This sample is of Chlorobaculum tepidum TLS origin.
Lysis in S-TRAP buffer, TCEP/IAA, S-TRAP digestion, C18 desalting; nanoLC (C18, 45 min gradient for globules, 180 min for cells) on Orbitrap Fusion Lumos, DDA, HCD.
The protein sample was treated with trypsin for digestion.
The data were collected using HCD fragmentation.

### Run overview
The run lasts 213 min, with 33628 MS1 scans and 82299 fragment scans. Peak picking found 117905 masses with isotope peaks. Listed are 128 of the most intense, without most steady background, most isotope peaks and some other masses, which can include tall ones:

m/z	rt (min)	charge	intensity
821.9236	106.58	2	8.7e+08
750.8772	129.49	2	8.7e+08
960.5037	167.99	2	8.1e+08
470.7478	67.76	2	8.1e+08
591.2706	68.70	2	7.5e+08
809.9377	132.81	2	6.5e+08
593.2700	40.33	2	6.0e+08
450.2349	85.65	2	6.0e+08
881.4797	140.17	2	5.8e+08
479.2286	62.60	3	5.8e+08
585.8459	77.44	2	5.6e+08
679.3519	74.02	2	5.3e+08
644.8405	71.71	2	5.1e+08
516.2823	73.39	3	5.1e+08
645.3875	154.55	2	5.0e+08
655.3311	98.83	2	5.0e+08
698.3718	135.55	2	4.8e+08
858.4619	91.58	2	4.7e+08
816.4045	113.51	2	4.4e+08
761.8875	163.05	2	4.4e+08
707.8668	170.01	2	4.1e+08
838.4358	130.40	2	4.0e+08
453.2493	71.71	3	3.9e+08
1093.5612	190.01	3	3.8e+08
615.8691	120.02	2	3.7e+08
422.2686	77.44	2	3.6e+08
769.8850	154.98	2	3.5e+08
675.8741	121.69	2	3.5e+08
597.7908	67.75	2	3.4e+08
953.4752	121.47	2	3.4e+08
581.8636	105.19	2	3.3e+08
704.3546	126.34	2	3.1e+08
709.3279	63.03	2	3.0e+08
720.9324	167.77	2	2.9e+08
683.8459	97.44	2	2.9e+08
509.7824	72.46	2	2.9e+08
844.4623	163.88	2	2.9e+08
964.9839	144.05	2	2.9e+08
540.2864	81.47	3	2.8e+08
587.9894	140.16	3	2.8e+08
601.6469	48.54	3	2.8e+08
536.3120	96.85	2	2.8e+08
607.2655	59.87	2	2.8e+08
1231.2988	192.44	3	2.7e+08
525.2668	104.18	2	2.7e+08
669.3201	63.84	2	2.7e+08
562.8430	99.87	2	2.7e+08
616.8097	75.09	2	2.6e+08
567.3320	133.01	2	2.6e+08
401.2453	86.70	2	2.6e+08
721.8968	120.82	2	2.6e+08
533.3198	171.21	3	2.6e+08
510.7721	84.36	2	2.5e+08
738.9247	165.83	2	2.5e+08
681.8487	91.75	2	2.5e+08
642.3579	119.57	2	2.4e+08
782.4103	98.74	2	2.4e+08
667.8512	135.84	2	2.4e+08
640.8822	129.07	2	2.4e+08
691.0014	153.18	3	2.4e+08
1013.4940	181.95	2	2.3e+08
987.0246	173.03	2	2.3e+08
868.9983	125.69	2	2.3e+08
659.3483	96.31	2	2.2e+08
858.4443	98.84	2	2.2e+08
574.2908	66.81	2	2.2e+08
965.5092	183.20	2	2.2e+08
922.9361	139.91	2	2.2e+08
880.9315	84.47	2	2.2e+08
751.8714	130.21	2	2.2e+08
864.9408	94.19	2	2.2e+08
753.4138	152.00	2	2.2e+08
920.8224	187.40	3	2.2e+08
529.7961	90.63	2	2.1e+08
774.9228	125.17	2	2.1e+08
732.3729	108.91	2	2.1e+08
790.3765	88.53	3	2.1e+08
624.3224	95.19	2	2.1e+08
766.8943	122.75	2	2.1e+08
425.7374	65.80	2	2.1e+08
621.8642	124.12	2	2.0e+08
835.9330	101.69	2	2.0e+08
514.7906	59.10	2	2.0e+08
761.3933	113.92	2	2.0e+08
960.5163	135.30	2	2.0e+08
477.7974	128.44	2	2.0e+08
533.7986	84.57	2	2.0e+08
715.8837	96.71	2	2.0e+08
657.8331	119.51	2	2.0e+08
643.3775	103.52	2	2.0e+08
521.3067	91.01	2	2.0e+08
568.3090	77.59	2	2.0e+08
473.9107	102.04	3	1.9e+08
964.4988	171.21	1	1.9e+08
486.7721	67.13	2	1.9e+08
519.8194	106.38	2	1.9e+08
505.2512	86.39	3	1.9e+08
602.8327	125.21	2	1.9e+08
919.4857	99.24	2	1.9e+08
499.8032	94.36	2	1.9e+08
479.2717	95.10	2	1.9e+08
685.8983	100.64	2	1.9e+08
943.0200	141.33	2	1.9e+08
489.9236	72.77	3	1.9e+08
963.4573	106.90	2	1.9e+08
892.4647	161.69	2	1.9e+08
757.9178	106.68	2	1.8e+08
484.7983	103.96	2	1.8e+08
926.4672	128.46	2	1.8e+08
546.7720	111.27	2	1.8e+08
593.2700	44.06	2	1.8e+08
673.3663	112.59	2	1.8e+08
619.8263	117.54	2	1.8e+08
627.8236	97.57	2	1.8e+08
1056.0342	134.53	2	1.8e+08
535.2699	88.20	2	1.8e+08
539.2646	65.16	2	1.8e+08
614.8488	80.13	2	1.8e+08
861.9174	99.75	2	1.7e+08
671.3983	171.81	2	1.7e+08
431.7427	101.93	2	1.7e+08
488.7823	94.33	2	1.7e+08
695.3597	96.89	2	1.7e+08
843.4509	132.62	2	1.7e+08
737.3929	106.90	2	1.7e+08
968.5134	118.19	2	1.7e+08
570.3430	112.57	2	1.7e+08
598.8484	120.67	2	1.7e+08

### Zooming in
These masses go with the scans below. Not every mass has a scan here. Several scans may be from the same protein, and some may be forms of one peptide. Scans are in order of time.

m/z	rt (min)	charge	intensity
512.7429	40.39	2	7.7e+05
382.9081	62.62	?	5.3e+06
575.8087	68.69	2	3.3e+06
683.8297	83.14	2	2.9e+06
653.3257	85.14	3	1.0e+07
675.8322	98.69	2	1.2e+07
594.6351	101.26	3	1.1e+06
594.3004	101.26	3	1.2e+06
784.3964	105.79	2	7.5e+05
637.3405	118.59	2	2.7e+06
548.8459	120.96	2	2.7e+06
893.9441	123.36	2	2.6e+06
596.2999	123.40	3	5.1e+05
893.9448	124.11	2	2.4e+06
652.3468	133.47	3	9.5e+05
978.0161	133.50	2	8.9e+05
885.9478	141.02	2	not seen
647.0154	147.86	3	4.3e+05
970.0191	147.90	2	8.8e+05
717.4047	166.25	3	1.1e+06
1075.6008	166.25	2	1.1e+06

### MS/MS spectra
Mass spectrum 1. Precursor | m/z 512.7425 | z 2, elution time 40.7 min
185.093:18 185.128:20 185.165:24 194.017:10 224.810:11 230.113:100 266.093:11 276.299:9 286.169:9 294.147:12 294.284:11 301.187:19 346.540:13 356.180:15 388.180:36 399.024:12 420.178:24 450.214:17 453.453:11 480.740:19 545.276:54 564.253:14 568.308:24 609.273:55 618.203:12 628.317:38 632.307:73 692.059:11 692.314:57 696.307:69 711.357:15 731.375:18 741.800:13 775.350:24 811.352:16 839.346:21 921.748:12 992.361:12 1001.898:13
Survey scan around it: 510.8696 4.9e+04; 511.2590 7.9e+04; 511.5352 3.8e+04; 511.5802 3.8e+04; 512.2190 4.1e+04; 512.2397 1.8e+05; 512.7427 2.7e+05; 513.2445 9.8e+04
Peak annotations: b3 = 230.113, y2 = 294.147, y5-CH4SO = 545.276, y5 = 609.273, y6-CH4SO = 632.307, y6 = 696.307, y7-CH4SO = 731.375
ID: TGAVSPAM(+15.99)M(+15.99)K
Probability: 90%
From: Dihydroxy-acid dehydratase (ilvD, Q8KER4)

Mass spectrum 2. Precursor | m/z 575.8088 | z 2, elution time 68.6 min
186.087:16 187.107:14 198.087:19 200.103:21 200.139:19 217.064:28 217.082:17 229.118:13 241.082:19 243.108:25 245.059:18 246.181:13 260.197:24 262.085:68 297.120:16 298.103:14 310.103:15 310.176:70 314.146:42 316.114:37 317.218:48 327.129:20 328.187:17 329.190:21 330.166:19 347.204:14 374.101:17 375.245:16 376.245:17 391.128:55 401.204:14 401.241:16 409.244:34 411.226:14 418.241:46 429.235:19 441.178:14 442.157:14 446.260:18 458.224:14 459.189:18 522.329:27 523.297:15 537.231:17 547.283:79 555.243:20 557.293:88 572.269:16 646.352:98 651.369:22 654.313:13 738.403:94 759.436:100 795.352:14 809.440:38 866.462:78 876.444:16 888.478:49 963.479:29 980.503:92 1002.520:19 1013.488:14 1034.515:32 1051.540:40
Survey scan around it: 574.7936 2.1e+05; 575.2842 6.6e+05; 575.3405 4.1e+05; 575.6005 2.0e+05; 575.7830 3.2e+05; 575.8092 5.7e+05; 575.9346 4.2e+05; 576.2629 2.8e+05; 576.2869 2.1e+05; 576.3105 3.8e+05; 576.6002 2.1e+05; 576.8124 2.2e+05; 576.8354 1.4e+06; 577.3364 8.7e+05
Peak annotations: internal-ANG = 243.108, y2 = 310.176, internal-ANGA = 314.146, internal-SEL = 330.166, internal-ASEL = 401.204, y3 = 409.244, internal-SELV = 429.235, y4 = 522.329, y5 = 651.369, y6 = 738.403, y7 = 809.440, y8 = 866.462, y9-NH3 = 963.479, y9 = 980.503, y10-NH3 = 1034.515, y10 = 1051.540
ID: VANGASELVYK
Probability: 99%
From: Endoribonuclease L-PSP/chorismate mutase-like domain-containing protein (CT1173, Q8KD81)
Probable second peptide in the scan: M(+15.99)NELVEAATR, 2+, precursor 575.28. Ions: b2 = 262.085, y3 = 347.204, b3 = 391.128, y4 = 418.241, y5 = 547.283, y6 = 646.352, y7 = 759.436, y8 = 888.478, y9 = 1002.520

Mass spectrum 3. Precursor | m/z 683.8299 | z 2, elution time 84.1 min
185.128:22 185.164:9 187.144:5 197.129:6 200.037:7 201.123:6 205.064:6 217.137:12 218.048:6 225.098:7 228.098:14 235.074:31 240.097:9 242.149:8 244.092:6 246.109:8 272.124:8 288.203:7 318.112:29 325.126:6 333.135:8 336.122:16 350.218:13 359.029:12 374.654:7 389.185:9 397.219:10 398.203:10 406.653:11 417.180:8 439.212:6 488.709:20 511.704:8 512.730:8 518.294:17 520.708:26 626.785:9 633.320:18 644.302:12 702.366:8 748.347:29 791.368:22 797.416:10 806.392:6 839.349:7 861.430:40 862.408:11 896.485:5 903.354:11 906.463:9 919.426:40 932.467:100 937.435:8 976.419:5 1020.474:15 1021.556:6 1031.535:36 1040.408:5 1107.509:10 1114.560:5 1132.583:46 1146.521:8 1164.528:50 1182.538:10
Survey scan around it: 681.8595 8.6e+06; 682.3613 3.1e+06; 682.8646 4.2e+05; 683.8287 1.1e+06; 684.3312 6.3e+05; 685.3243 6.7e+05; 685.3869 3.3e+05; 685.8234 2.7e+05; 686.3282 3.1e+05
Peak annotations: internal-AL = 185.128, internal-TV = 201.123, b2 = 235.074, b3-CH4SO = 272.124, y2 = 288.203, b3-H2O = 318.112, b3 = 336.122, b4-H2O = 417.180, y4 = 518.294, y5 = 633.320, y6 = 748.347, y7 = 861.430, y8 = 932.467, y9 = 1031.535, y10 = 1132.583
ID: SM(+15.99)TVALDDETIR
Probability: 99%
From: Dihydroxy-acid dehydratase (ilvD, Q8KER4)

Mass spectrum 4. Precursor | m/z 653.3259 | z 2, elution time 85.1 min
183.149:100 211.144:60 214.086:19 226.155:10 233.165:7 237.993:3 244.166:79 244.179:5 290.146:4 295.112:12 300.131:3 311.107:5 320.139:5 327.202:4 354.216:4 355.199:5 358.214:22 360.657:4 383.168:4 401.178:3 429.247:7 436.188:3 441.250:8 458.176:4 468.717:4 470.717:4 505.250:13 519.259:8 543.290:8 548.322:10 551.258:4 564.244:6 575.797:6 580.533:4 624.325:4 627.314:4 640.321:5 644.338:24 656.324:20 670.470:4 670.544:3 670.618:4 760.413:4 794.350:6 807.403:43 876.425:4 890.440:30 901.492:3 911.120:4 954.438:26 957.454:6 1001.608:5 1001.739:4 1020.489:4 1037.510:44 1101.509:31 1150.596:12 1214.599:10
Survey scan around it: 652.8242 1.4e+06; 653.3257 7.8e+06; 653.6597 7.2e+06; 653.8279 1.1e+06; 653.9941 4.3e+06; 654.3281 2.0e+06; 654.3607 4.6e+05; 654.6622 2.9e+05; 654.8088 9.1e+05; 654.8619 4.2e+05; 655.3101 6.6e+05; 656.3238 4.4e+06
Peak annotations: none made
ID: no reliable match

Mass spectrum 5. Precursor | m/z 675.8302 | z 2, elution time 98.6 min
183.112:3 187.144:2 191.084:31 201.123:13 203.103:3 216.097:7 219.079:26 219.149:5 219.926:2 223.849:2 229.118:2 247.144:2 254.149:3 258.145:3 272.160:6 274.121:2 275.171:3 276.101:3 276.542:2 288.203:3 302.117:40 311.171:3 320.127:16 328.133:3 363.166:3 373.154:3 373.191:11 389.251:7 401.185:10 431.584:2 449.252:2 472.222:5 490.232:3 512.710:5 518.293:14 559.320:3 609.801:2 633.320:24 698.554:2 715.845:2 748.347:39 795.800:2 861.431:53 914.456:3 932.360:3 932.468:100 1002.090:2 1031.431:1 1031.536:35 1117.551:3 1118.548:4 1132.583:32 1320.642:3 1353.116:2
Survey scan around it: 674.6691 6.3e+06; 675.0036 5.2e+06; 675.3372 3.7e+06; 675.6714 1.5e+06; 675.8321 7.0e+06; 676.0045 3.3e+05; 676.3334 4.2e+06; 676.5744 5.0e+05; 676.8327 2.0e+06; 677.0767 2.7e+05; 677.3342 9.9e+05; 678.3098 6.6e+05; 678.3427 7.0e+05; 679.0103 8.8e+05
Relative to scan 3, the neutral mass is about 16.00 Da lighter. The peaks in common include that scan's y2, y4, y5, y6, y7, y8, y9 and y10. Moved by the same mass: scan 3's b2 to 219.079, b3 to 320.127.
Peak annotations: internal-TV-H2O = 183.112, a2 = 191.084, internal-TV = 201.123, b2 = 219.079, internal-LD = 229.118, internal-TVA-H2O = 254.149, internal-TVA = 272.160, y2 = 288.203, b3-H2O = 302.117, b3 = 320.127, y3 = 389.251, b4-H2O = 401.185, b5-H2O = 472.222, b5 = 490.232, y4 = 518.293, y5 = 633.320, y6 = 748.347, y7 = 861.431, y8-H2O = 914.456, y8 = 932.468, y9 = 1031.536, y10 = 1132.583
ID: SMTVALDDETIR
Probability: 99%
From: Dihydroxy-acid dehydratase (ilvD, Q8KER4)

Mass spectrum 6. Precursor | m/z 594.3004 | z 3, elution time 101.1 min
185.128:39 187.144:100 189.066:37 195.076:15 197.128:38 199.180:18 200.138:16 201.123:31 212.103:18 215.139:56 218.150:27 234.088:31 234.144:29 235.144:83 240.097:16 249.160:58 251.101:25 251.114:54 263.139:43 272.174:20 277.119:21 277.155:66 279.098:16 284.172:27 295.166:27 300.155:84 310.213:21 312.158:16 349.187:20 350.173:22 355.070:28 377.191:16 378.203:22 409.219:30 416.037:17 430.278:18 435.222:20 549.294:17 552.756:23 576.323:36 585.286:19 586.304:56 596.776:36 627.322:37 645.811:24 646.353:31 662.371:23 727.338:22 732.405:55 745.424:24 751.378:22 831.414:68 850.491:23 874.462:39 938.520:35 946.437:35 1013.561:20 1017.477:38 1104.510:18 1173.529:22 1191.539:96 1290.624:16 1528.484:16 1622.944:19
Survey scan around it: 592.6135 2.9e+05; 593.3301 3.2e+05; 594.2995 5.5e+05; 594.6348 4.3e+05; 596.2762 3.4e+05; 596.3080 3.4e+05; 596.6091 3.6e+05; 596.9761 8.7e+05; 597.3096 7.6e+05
Peak annotations: a2 = 187.144, b2-H2O = 197.128, b2 = 215.139, y2 = 284.172, b3-H2O = 310.213, internal-YVS = 350.173, internal-TIY = 378.203, y10²⁺ = 552.756, y5 = 627.322, y12²⁺ = 645.811, y13²⁺ = 727.338, y7 = 831.414, y8 = 946.437, y9 = 1017.477, y10 = 1104.510, y11-H2O = 1173.529, y11 = 1191.539, y12 = 1290.624
ID: LTIYVSSADGFTNQHK
Probability: 99%
From: Endoribonuclease L-PSP/chorismate mutase-like domain-containing protein (CT1173, Q8KD81)

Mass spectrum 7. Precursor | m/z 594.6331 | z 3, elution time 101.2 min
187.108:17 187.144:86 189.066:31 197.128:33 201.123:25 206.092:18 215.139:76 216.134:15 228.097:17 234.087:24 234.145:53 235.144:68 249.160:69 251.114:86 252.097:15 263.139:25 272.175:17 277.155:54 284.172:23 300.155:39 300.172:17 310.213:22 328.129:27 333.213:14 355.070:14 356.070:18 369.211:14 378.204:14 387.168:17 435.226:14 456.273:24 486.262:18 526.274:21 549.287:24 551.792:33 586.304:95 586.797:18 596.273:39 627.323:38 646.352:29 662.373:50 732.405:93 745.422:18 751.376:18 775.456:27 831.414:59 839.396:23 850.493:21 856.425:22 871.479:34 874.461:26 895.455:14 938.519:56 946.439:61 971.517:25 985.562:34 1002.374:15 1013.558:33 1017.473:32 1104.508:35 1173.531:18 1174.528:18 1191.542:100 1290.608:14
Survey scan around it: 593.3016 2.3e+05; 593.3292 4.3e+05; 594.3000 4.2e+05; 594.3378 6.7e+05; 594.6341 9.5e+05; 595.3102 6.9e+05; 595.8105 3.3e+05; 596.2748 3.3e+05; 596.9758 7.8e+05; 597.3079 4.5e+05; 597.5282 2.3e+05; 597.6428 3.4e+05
Peak annotations: a2 = 187.144, b2-H2O = 197.128, b2 = 215.139, y2 = 284.172, b3-H2O = 310.213, internal-TIY = 378.204, y4 = 526.274, y11²⁺ = 596.273, y5 = 627.323, y7 = 831.414, y8 = 946.439, y9 = 1017.473, y10 = 1104.508, y11-H2O = 1173.531, y11-H2O+i = 1174.528, y11 = 1191.542, y12 = 1290.608
ID: LTIYVSSADGFTNQHK picked at isotope +1
Probability: 99%
From: Endoribonuclease L-PSP/chorismate mutase-like domain-containing protein (CT1173, Q8KD81)

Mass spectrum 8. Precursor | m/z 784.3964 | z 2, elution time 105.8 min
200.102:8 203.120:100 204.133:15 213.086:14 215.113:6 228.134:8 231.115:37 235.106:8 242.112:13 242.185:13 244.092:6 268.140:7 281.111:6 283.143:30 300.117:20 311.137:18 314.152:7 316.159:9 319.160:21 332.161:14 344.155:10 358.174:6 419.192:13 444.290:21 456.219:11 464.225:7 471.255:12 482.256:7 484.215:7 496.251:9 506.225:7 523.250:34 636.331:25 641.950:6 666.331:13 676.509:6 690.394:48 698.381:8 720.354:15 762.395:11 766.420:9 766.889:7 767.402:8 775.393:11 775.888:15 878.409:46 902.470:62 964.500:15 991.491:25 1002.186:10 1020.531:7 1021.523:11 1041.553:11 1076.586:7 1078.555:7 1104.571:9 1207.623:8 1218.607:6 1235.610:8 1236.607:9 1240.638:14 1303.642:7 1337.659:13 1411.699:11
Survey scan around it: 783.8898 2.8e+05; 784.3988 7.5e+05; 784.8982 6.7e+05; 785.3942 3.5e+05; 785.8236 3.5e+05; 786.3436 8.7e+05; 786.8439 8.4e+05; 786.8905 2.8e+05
Peak annotations: a2 = 203.120, internal-GAV = 228.134, b2 = 231.115, y2 = 281.111, b3-H2O = 314.152, b3 = 332.161, internal-ANTG = 344.155, b4 = 419.192, internal-LKND = 471.255, y4-NH3 = 506.225, y4 = 523.250, y5 = 636.331, precursor-H2O²⁺ = 775.393, precursor-H2O²⁺+i = 775.888, y9 = 964.500, y10 = 1078.555, y12-H2O = 1218.607, y12 = 1236.607, y13 = 1337.659
ID: MVTSANTGAVLKNDF
Probability: 99%
From: Dihydroxy-acid dehydratase (ilvD, Q8KER4)

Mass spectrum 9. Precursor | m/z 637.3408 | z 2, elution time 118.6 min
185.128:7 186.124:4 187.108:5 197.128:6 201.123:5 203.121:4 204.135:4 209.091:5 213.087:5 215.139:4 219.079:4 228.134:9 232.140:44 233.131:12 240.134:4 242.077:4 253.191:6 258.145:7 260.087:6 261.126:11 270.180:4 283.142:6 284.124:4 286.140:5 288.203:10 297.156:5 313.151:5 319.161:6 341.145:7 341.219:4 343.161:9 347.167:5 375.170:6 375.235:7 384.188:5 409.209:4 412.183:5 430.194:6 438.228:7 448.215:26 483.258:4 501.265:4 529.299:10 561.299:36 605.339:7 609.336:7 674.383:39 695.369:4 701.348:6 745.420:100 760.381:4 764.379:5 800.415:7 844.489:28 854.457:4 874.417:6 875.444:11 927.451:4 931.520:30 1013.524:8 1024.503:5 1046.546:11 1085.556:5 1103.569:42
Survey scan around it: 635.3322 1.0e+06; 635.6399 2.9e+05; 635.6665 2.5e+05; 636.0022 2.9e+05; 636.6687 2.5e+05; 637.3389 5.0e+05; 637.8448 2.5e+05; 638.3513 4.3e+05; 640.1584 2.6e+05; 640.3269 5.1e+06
Peak annotations: internal-AL = 185.128, internal-SV = 187.108, internal-IT-H2O = 197.128, internal-IT = 215.139, b3 = 228.134, y2 = 232.140, internal-SVA-H2O = 240.134, internal-GDS-H2O = 242.077, internal-SVA = 258.145, internal-GDS = 260.087, internal-LGD = 286.140, b4 = 343.161, y3 = 347.167, b5-H2O = 412.183, b5 = 430.194, y4 = 448.215, y5 = 561.299, y6 = 674.383, b8-H2O = 695.369, y7 = 745.420, y8 = 844.489, y9 = 931.520, y10 = 1046.546, y11-H2O = 1085.556, y11 = 1103.569
ID: GLGDSVALITDGR
Probability: 99%
From: Dihydroxy-acid dehydratase (ilvD, Q8KER4)

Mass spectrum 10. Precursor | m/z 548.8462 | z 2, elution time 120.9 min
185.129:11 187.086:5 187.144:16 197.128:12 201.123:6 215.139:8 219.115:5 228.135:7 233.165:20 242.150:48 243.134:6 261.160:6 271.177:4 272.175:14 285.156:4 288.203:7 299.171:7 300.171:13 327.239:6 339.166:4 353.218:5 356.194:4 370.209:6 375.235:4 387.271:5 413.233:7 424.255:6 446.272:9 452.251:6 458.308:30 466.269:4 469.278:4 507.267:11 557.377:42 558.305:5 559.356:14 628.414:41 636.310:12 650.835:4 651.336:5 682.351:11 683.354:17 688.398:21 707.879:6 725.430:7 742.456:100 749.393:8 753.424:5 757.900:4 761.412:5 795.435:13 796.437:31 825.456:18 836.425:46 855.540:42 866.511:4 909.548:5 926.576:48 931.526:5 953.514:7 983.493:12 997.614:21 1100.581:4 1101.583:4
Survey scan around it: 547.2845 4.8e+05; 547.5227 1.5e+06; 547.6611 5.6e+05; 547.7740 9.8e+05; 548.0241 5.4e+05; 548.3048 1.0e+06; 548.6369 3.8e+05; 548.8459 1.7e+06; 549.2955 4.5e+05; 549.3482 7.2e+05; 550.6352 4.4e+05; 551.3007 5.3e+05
Peak annotations: internal-AL = 185.129, internal-LN = 228.135, b3 = 242.150, y2-NH3 = 271.177, internal-NAV = 285.156, y2 = 288.203, internal-ALN = 299.171, internal-NAVA = 356.194, internal-AALN = 370.209, y3 = 387.271, b5-NH3 = 452.251, y4 = 458.308, b5 = 469.278, y5 = 557.377, y6 = 628.414, y7-NH3 = 725.430, y7 = 742.456, y8 = 855.540, y9-NH3 = 909.548, y9 = 926.576, y10 = 997.614
ID: VAALNAVAVLR
Probability: 99%
From: Endoribonuclease L-PSP/chorismate mutase-like domain-containing protein (CT1173, Q8KD81)
Probable second peptide in the scan: KTIEAFQHELASIR, 3+, precursor 548.30. Ions: y3 = 375.235, y4 = 446.272, y5 = 559.356, y6 = 688.398, y7 = 825.456, y8 = 953.514, y9 = 1100.581

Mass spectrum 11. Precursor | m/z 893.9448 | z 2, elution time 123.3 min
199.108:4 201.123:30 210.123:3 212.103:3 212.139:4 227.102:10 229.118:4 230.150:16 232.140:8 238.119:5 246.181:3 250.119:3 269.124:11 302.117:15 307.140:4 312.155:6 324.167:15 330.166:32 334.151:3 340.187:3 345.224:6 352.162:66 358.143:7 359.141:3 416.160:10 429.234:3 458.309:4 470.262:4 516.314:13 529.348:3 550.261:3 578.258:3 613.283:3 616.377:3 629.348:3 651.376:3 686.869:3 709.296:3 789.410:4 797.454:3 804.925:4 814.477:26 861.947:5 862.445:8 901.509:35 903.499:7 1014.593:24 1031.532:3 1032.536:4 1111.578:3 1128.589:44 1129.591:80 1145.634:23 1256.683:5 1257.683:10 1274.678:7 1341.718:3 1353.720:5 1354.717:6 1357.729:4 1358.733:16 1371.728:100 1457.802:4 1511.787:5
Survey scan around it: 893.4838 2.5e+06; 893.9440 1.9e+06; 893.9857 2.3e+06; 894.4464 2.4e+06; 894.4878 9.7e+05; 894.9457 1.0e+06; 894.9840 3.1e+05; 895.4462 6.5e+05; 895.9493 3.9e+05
Peak annotations: internal-PT = 199.108, internal-LS = 201.123, b3 = 212.103, internal-PE = 227.102, y2 = 232.140, b4 = 269.124, internal-PGM(+15.99) = 302.117, y3 = 345.224, b5-CH4SO = 352.162, internal-PEM = 358.143, internal-GPGM(+15.99) = 359.141, b5 = 416.160, y4 = 458.309, internal-PTSAI = 470.262, y5 = 529.348, b7-CH4SO = 578.258, y6 = 616.377, b8-CH4SO = 709.296, y8-NH3 = 797.454, y8 = 814.477, precursor-CH4SO²⁺ = 861.947, precursor-CH4SO²⁺+i = 862.445, y9 = 901.509, y10 = 1014.593, y11 = 1145.634, y12 = 1274.678, y13-H2O = 1353.720, y13-H2O+i = 1354.717, y13 = 1371.728, y15-CH4SO = 1511.787
ID: GGPGM(+15.99)PEMLSPTSAIIGR
Probability: 99%
From: Dihydroxy-acid dehydratase (ilvD, Q8KER4)

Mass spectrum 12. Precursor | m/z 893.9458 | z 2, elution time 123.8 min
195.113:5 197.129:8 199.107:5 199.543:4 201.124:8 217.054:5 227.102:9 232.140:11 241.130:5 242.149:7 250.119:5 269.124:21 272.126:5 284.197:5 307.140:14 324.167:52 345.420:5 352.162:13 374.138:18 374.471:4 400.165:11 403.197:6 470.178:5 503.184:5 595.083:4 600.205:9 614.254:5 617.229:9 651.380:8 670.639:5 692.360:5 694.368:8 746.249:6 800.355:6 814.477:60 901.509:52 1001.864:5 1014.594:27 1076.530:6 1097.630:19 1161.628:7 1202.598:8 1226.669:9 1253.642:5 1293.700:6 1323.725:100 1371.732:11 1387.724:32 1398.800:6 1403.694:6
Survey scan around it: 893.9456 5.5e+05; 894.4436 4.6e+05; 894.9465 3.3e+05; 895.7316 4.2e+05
Same precursor as scan 11. A modification may sit on another residue here, which would move the fragments between the two sites. Shared peaks include scan 11's b4, y2, y8, y9 and y10.
Peak annotations: y2 = 232.140, a4 = 241.130, b4 = 269.124, internal-IIG = 284.197, internal-PEM(+15.99) = 374.138, b5 = 400.165, y13²⁺ = 694.368, y8 = 814.477, y9 = 901.509, y10 = 1014.594, y11-CH4SO = 1097.630, y11 = 1161.628, y12-CH4SO = 1226.669, y13-CH4SO = 1323.725, y13 = 1387.724
ID: GGPGMPEM(+15.99)LSPTSAIIGR
Probability: 90%
From: Dihydroxy-acid dehydratase (ilvD, Q8KER4)

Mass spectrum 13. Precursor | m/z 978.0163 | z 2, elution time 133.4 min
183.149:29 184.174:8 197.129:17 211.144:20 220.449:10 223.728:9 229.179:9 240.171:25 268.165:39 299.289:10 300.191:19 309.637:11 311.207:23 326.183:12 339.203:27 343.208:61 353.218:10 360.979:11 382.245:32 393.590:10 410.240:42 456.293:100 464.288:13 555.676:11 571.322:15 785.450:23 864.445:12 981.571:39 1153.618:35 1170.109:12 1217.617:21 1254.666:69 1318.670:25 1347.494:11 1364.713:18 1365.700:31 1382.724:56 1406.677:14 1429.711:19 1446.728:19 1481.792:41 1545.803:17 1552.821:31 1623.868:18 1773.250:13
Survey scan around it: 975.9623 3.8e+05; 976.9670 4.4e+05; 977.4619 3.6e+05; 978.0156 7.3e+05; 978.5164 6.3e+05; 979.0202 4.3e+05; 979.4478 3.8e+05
Peak annotations: internal-PI-CO = 183.149, internal-PI = 211.144, a3 = 240.171, b3 = 268.165, a4 = 311.207, y3-NH3 = 326.183, b4 = 339.203, y3 = 343.208, internal-PIAA = 353.218, a5 = 382.245, b5 = 410.240, y4 = 456.293, y5 = 571.322, y7 = 785.450, y9-CH4SO = 981.571, y11-CH4SO = 1153.618, y11 = 1217.617, y12-CH4SO = 1254.666, y12 = 1318.670, y13-CH4SO = 1382.724, y13-NH3 = 1429.711, y13 = 1446.728, y14-CH4SO = 1481.792, y14 = 1545.803, y16-CH4SO = 1623.868
ID: GPIAAVQTGDM(+15.99)ITIDIPAR
Probability: 99%
From: Dihydroxy-acid dehydratase (ilvD, Q8KER4)

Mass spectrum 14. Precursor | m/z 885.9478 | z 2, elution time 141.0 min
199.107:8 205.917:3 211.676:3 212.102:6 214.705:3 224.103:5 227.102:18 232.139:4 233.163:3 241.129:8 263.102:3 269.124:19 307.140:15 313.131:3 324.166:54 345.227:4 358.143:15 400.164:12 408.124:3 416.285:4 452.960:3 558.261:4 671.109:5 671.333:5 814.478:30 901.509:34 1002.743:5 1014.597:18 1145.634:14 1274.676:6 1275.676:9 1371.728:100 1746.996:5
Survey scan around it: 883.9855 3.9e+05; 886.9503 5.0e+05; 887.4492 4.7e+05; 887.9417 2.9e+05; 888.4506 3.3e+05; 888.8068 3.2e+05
Compared with scan 11, the neutral mass is about 15.99 Da lighter. Recurring here: scan 11's y2, y3, y8, y9, y10, y11, y12 and y13. Shifted by that mass: that scan's b5 to 400.164.
Peak annotations: internal-PT = 199.107, b3 = 212.102, internal-PE = 227.102, y2 = 232.139, a4 = 241.129, b4 = 269.124, y3 = 345.227, internal-MPE = 358.143, b5 = 400.164, internal-PEMLS = 558.261, y8 = 814.478, y9 = 901.509, y10 = 1014.597, y11 = 1145.634, y12 = 1274.676, y13 = 1371.728
ID: GGPGMPEMLSPTSAIIGR
Probability: 99%
From: Dihydroxy-acid dehydratase (ilvD, Q8KER4)

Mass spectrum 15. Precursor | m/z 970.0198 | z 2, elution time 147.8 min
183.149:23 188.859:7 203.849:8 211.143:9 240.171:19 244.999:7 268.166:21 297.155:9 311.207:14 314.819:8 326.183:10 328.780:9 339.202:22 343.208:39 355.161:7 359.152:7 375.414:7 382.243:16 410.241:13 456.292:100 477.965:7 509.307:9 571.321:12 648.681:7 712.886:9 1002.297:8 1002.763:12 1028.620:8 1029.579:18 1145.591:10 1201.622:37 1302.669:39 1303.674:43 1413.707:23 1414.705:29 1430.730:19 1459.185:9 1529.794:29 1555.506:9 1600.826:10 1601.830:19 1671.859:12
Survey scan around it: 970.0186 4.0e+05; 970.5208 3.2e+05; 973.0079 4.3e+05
Against scan 13, this peptide measures about 15.99 Da lighter. Recurring here: scan 13's b3, b4, b5, y3, y4 and y5. Moved by the same mass: scan 13's y11 to 1201.622, y12 to 1302.669, y13 to 1430.730, y14 to 1529.794.
Peak annotations: internal-PI-CO = 183.149, internal-PI = 211.143, a3 = 240.171, b3 = 268.166, a4 = 311.207, y3-NH3 = 326.183, b4 = 339.202, y3 = 343.208, a5 = 382.243, b5 = 410.241, y4 = 456.292, b6 = 509.307, y5 = 571.321, y9 = 1029.579, y11 = 1201.622, y12 = 1302.669, y12+i = 1303.674, y13-NH3 = 1413.707, y13-NH3+i = 1414.705, y13 = 1430.730, y14 = 1529.794, y15 = 1600.826, y15+i = 1601.830, y16 = 1671.859
ID: GPIAAVQTGDMITIDIPAR
Probability: 99%
From: Dihydroxy-acid dehydratase (ilvD, Q8KER4)

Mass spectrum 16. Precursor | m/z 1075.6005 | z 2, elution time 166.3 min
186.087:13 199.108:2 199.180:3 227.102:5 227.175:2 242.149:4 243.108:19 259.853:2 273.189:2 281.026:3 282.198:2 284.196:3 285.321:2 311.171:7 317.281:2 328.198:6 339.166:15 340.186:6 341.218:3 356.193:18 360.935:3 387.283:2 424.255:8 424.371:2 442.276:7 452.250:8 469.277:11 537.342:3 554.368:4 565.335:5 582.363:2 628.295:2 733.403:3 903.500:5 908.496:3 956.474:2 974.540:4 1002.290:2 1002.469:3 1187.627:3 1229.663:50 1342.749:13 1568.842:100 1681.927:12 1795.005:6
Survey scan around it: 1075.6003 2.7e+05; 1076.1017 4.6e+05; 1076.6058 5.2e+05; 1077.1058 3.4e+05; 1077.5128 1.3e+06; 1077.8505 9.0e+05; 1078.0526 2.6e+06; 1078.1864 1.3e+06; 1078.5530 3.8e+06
Peak annotations: b2 = 186.087, internal-PE-CO = 199.108, internal-IL-CO = 199.180, internal-PE = 227.102, internal-IL = 227.175, internal-AGI = 242.149, b3 = 243.108, internal-GIL = 284.196, y3-NH3 = 328.198, b4-NH3 = 339.166, internal-LPE = 340.186, b4 = 356.193, y4 = 442.276, b5-NH3 = 452.250, b5 = 469.277, a6 = 554.368, b6-NH3 = 565.335, b6 = 582.363, y6 = 733.403, y8 = 903.500, y9 = 974.540, y12 = 1229.663, y13 = 1342.749, y15 = 1568.842, y16 = 1681.927, y17 = 1795.005
ID: NAGILLPEIPSAAGLYQPAVR
Probability: 99%
From: Endoribonuclease L-PSP/chorismate mutase-like domain-containing protein (CT1173, Q8KD81)

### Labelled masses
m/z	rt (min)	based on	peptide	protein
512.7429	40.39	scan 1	TGAVSPAM(+15.99)M(+15.99)K	ilvD
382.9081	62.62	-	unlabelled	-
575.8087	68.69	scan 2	VANGASELVYK	Endoribonuclease L-PSP/chorismate mutase-like domain-containing protein (Q8KD81)
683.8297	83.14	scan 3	SM(+15.99)TVALDDETIR	ilvD
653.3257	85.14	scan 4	unlabelled	-
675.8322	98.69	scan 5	SMTVALDDETIR	ilvD
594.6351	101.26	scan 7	LTIYVSSADGFTNQHK picked at isotope +1	Endoribonuclease L-PSP/chorismate mutase-like domain-containing protein (Q8KD81)
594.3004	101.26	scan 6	LTIYVSSADGFTNQHK	Endoribonuclease L-PSP/chorismate mutase-like domain-containing protein (Q8KD81)
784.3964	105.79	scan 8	MVTSANTGAVLKNDF	ilvD
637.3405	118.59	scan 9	GLGDSVALITDGR	ilvD
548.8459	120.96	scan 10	VAALNAVAVLR	Endoribonuclease L-PSP/chorismate mutase-like domain-containing protein (Q8KD81)
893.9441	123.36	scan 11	GGPGM(+15.99)PEMLSPTSAIIGR	ilvD
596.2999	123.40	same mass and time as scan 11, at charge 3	GGPGM(+15.99)PEMLSPTSAIIGR	ilvD
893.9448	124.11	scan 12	GGPGMPEM(+15.99)LSPTSAIIGR	ilvD
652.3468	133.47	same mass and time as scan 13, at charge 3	GPIAAVQTGDM(+15.99)ITIDIPAR	ilvD
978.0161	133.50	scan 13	GPIAAVQTGDM(+15.99)ITIDIPAR	ilvD
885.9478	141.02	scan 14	GGPGMPEMLSPTSAIIGR	ilvD
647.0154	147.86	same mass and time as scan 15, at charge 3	GPIAAVQTGDMITIDIPAR	ilvD
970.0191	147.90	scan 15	GPIAAVQTGDMITIDIPAR	ilvD
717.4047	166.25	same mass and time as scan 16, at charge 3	NAGILLPEIPSAAGLYQPAVR	Endoribonuclease L-PSP/chorismate mutase-like domain-containing protein (Q8KD81)
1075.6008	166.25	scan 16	NAGILLPEIPSAAGLYQPAVR	Endoribonuclease L-PSP/chorismate mutase-like domain-containing protein (Q8KD81)

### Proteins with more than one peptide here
- Scans 1, 3, 5, 8, 9, 11, 12, 13, 14 and 15: 6 peptides of Dihydroxy-acid dehydratase (ilvD, Q8KER4). These scans cover residues 394-403, 441-471, 492-522 and 546-560 of its 560 residues.
- Scans 2, 6, 7, 10 and 16: 4 peptides of Endoribonuclease L-PSP/chorismate mutase-like domain-containing protein (CT1173, Q8KD81). These scans cover residues 10-30, 71-81 and 96-122 of its 159 residues.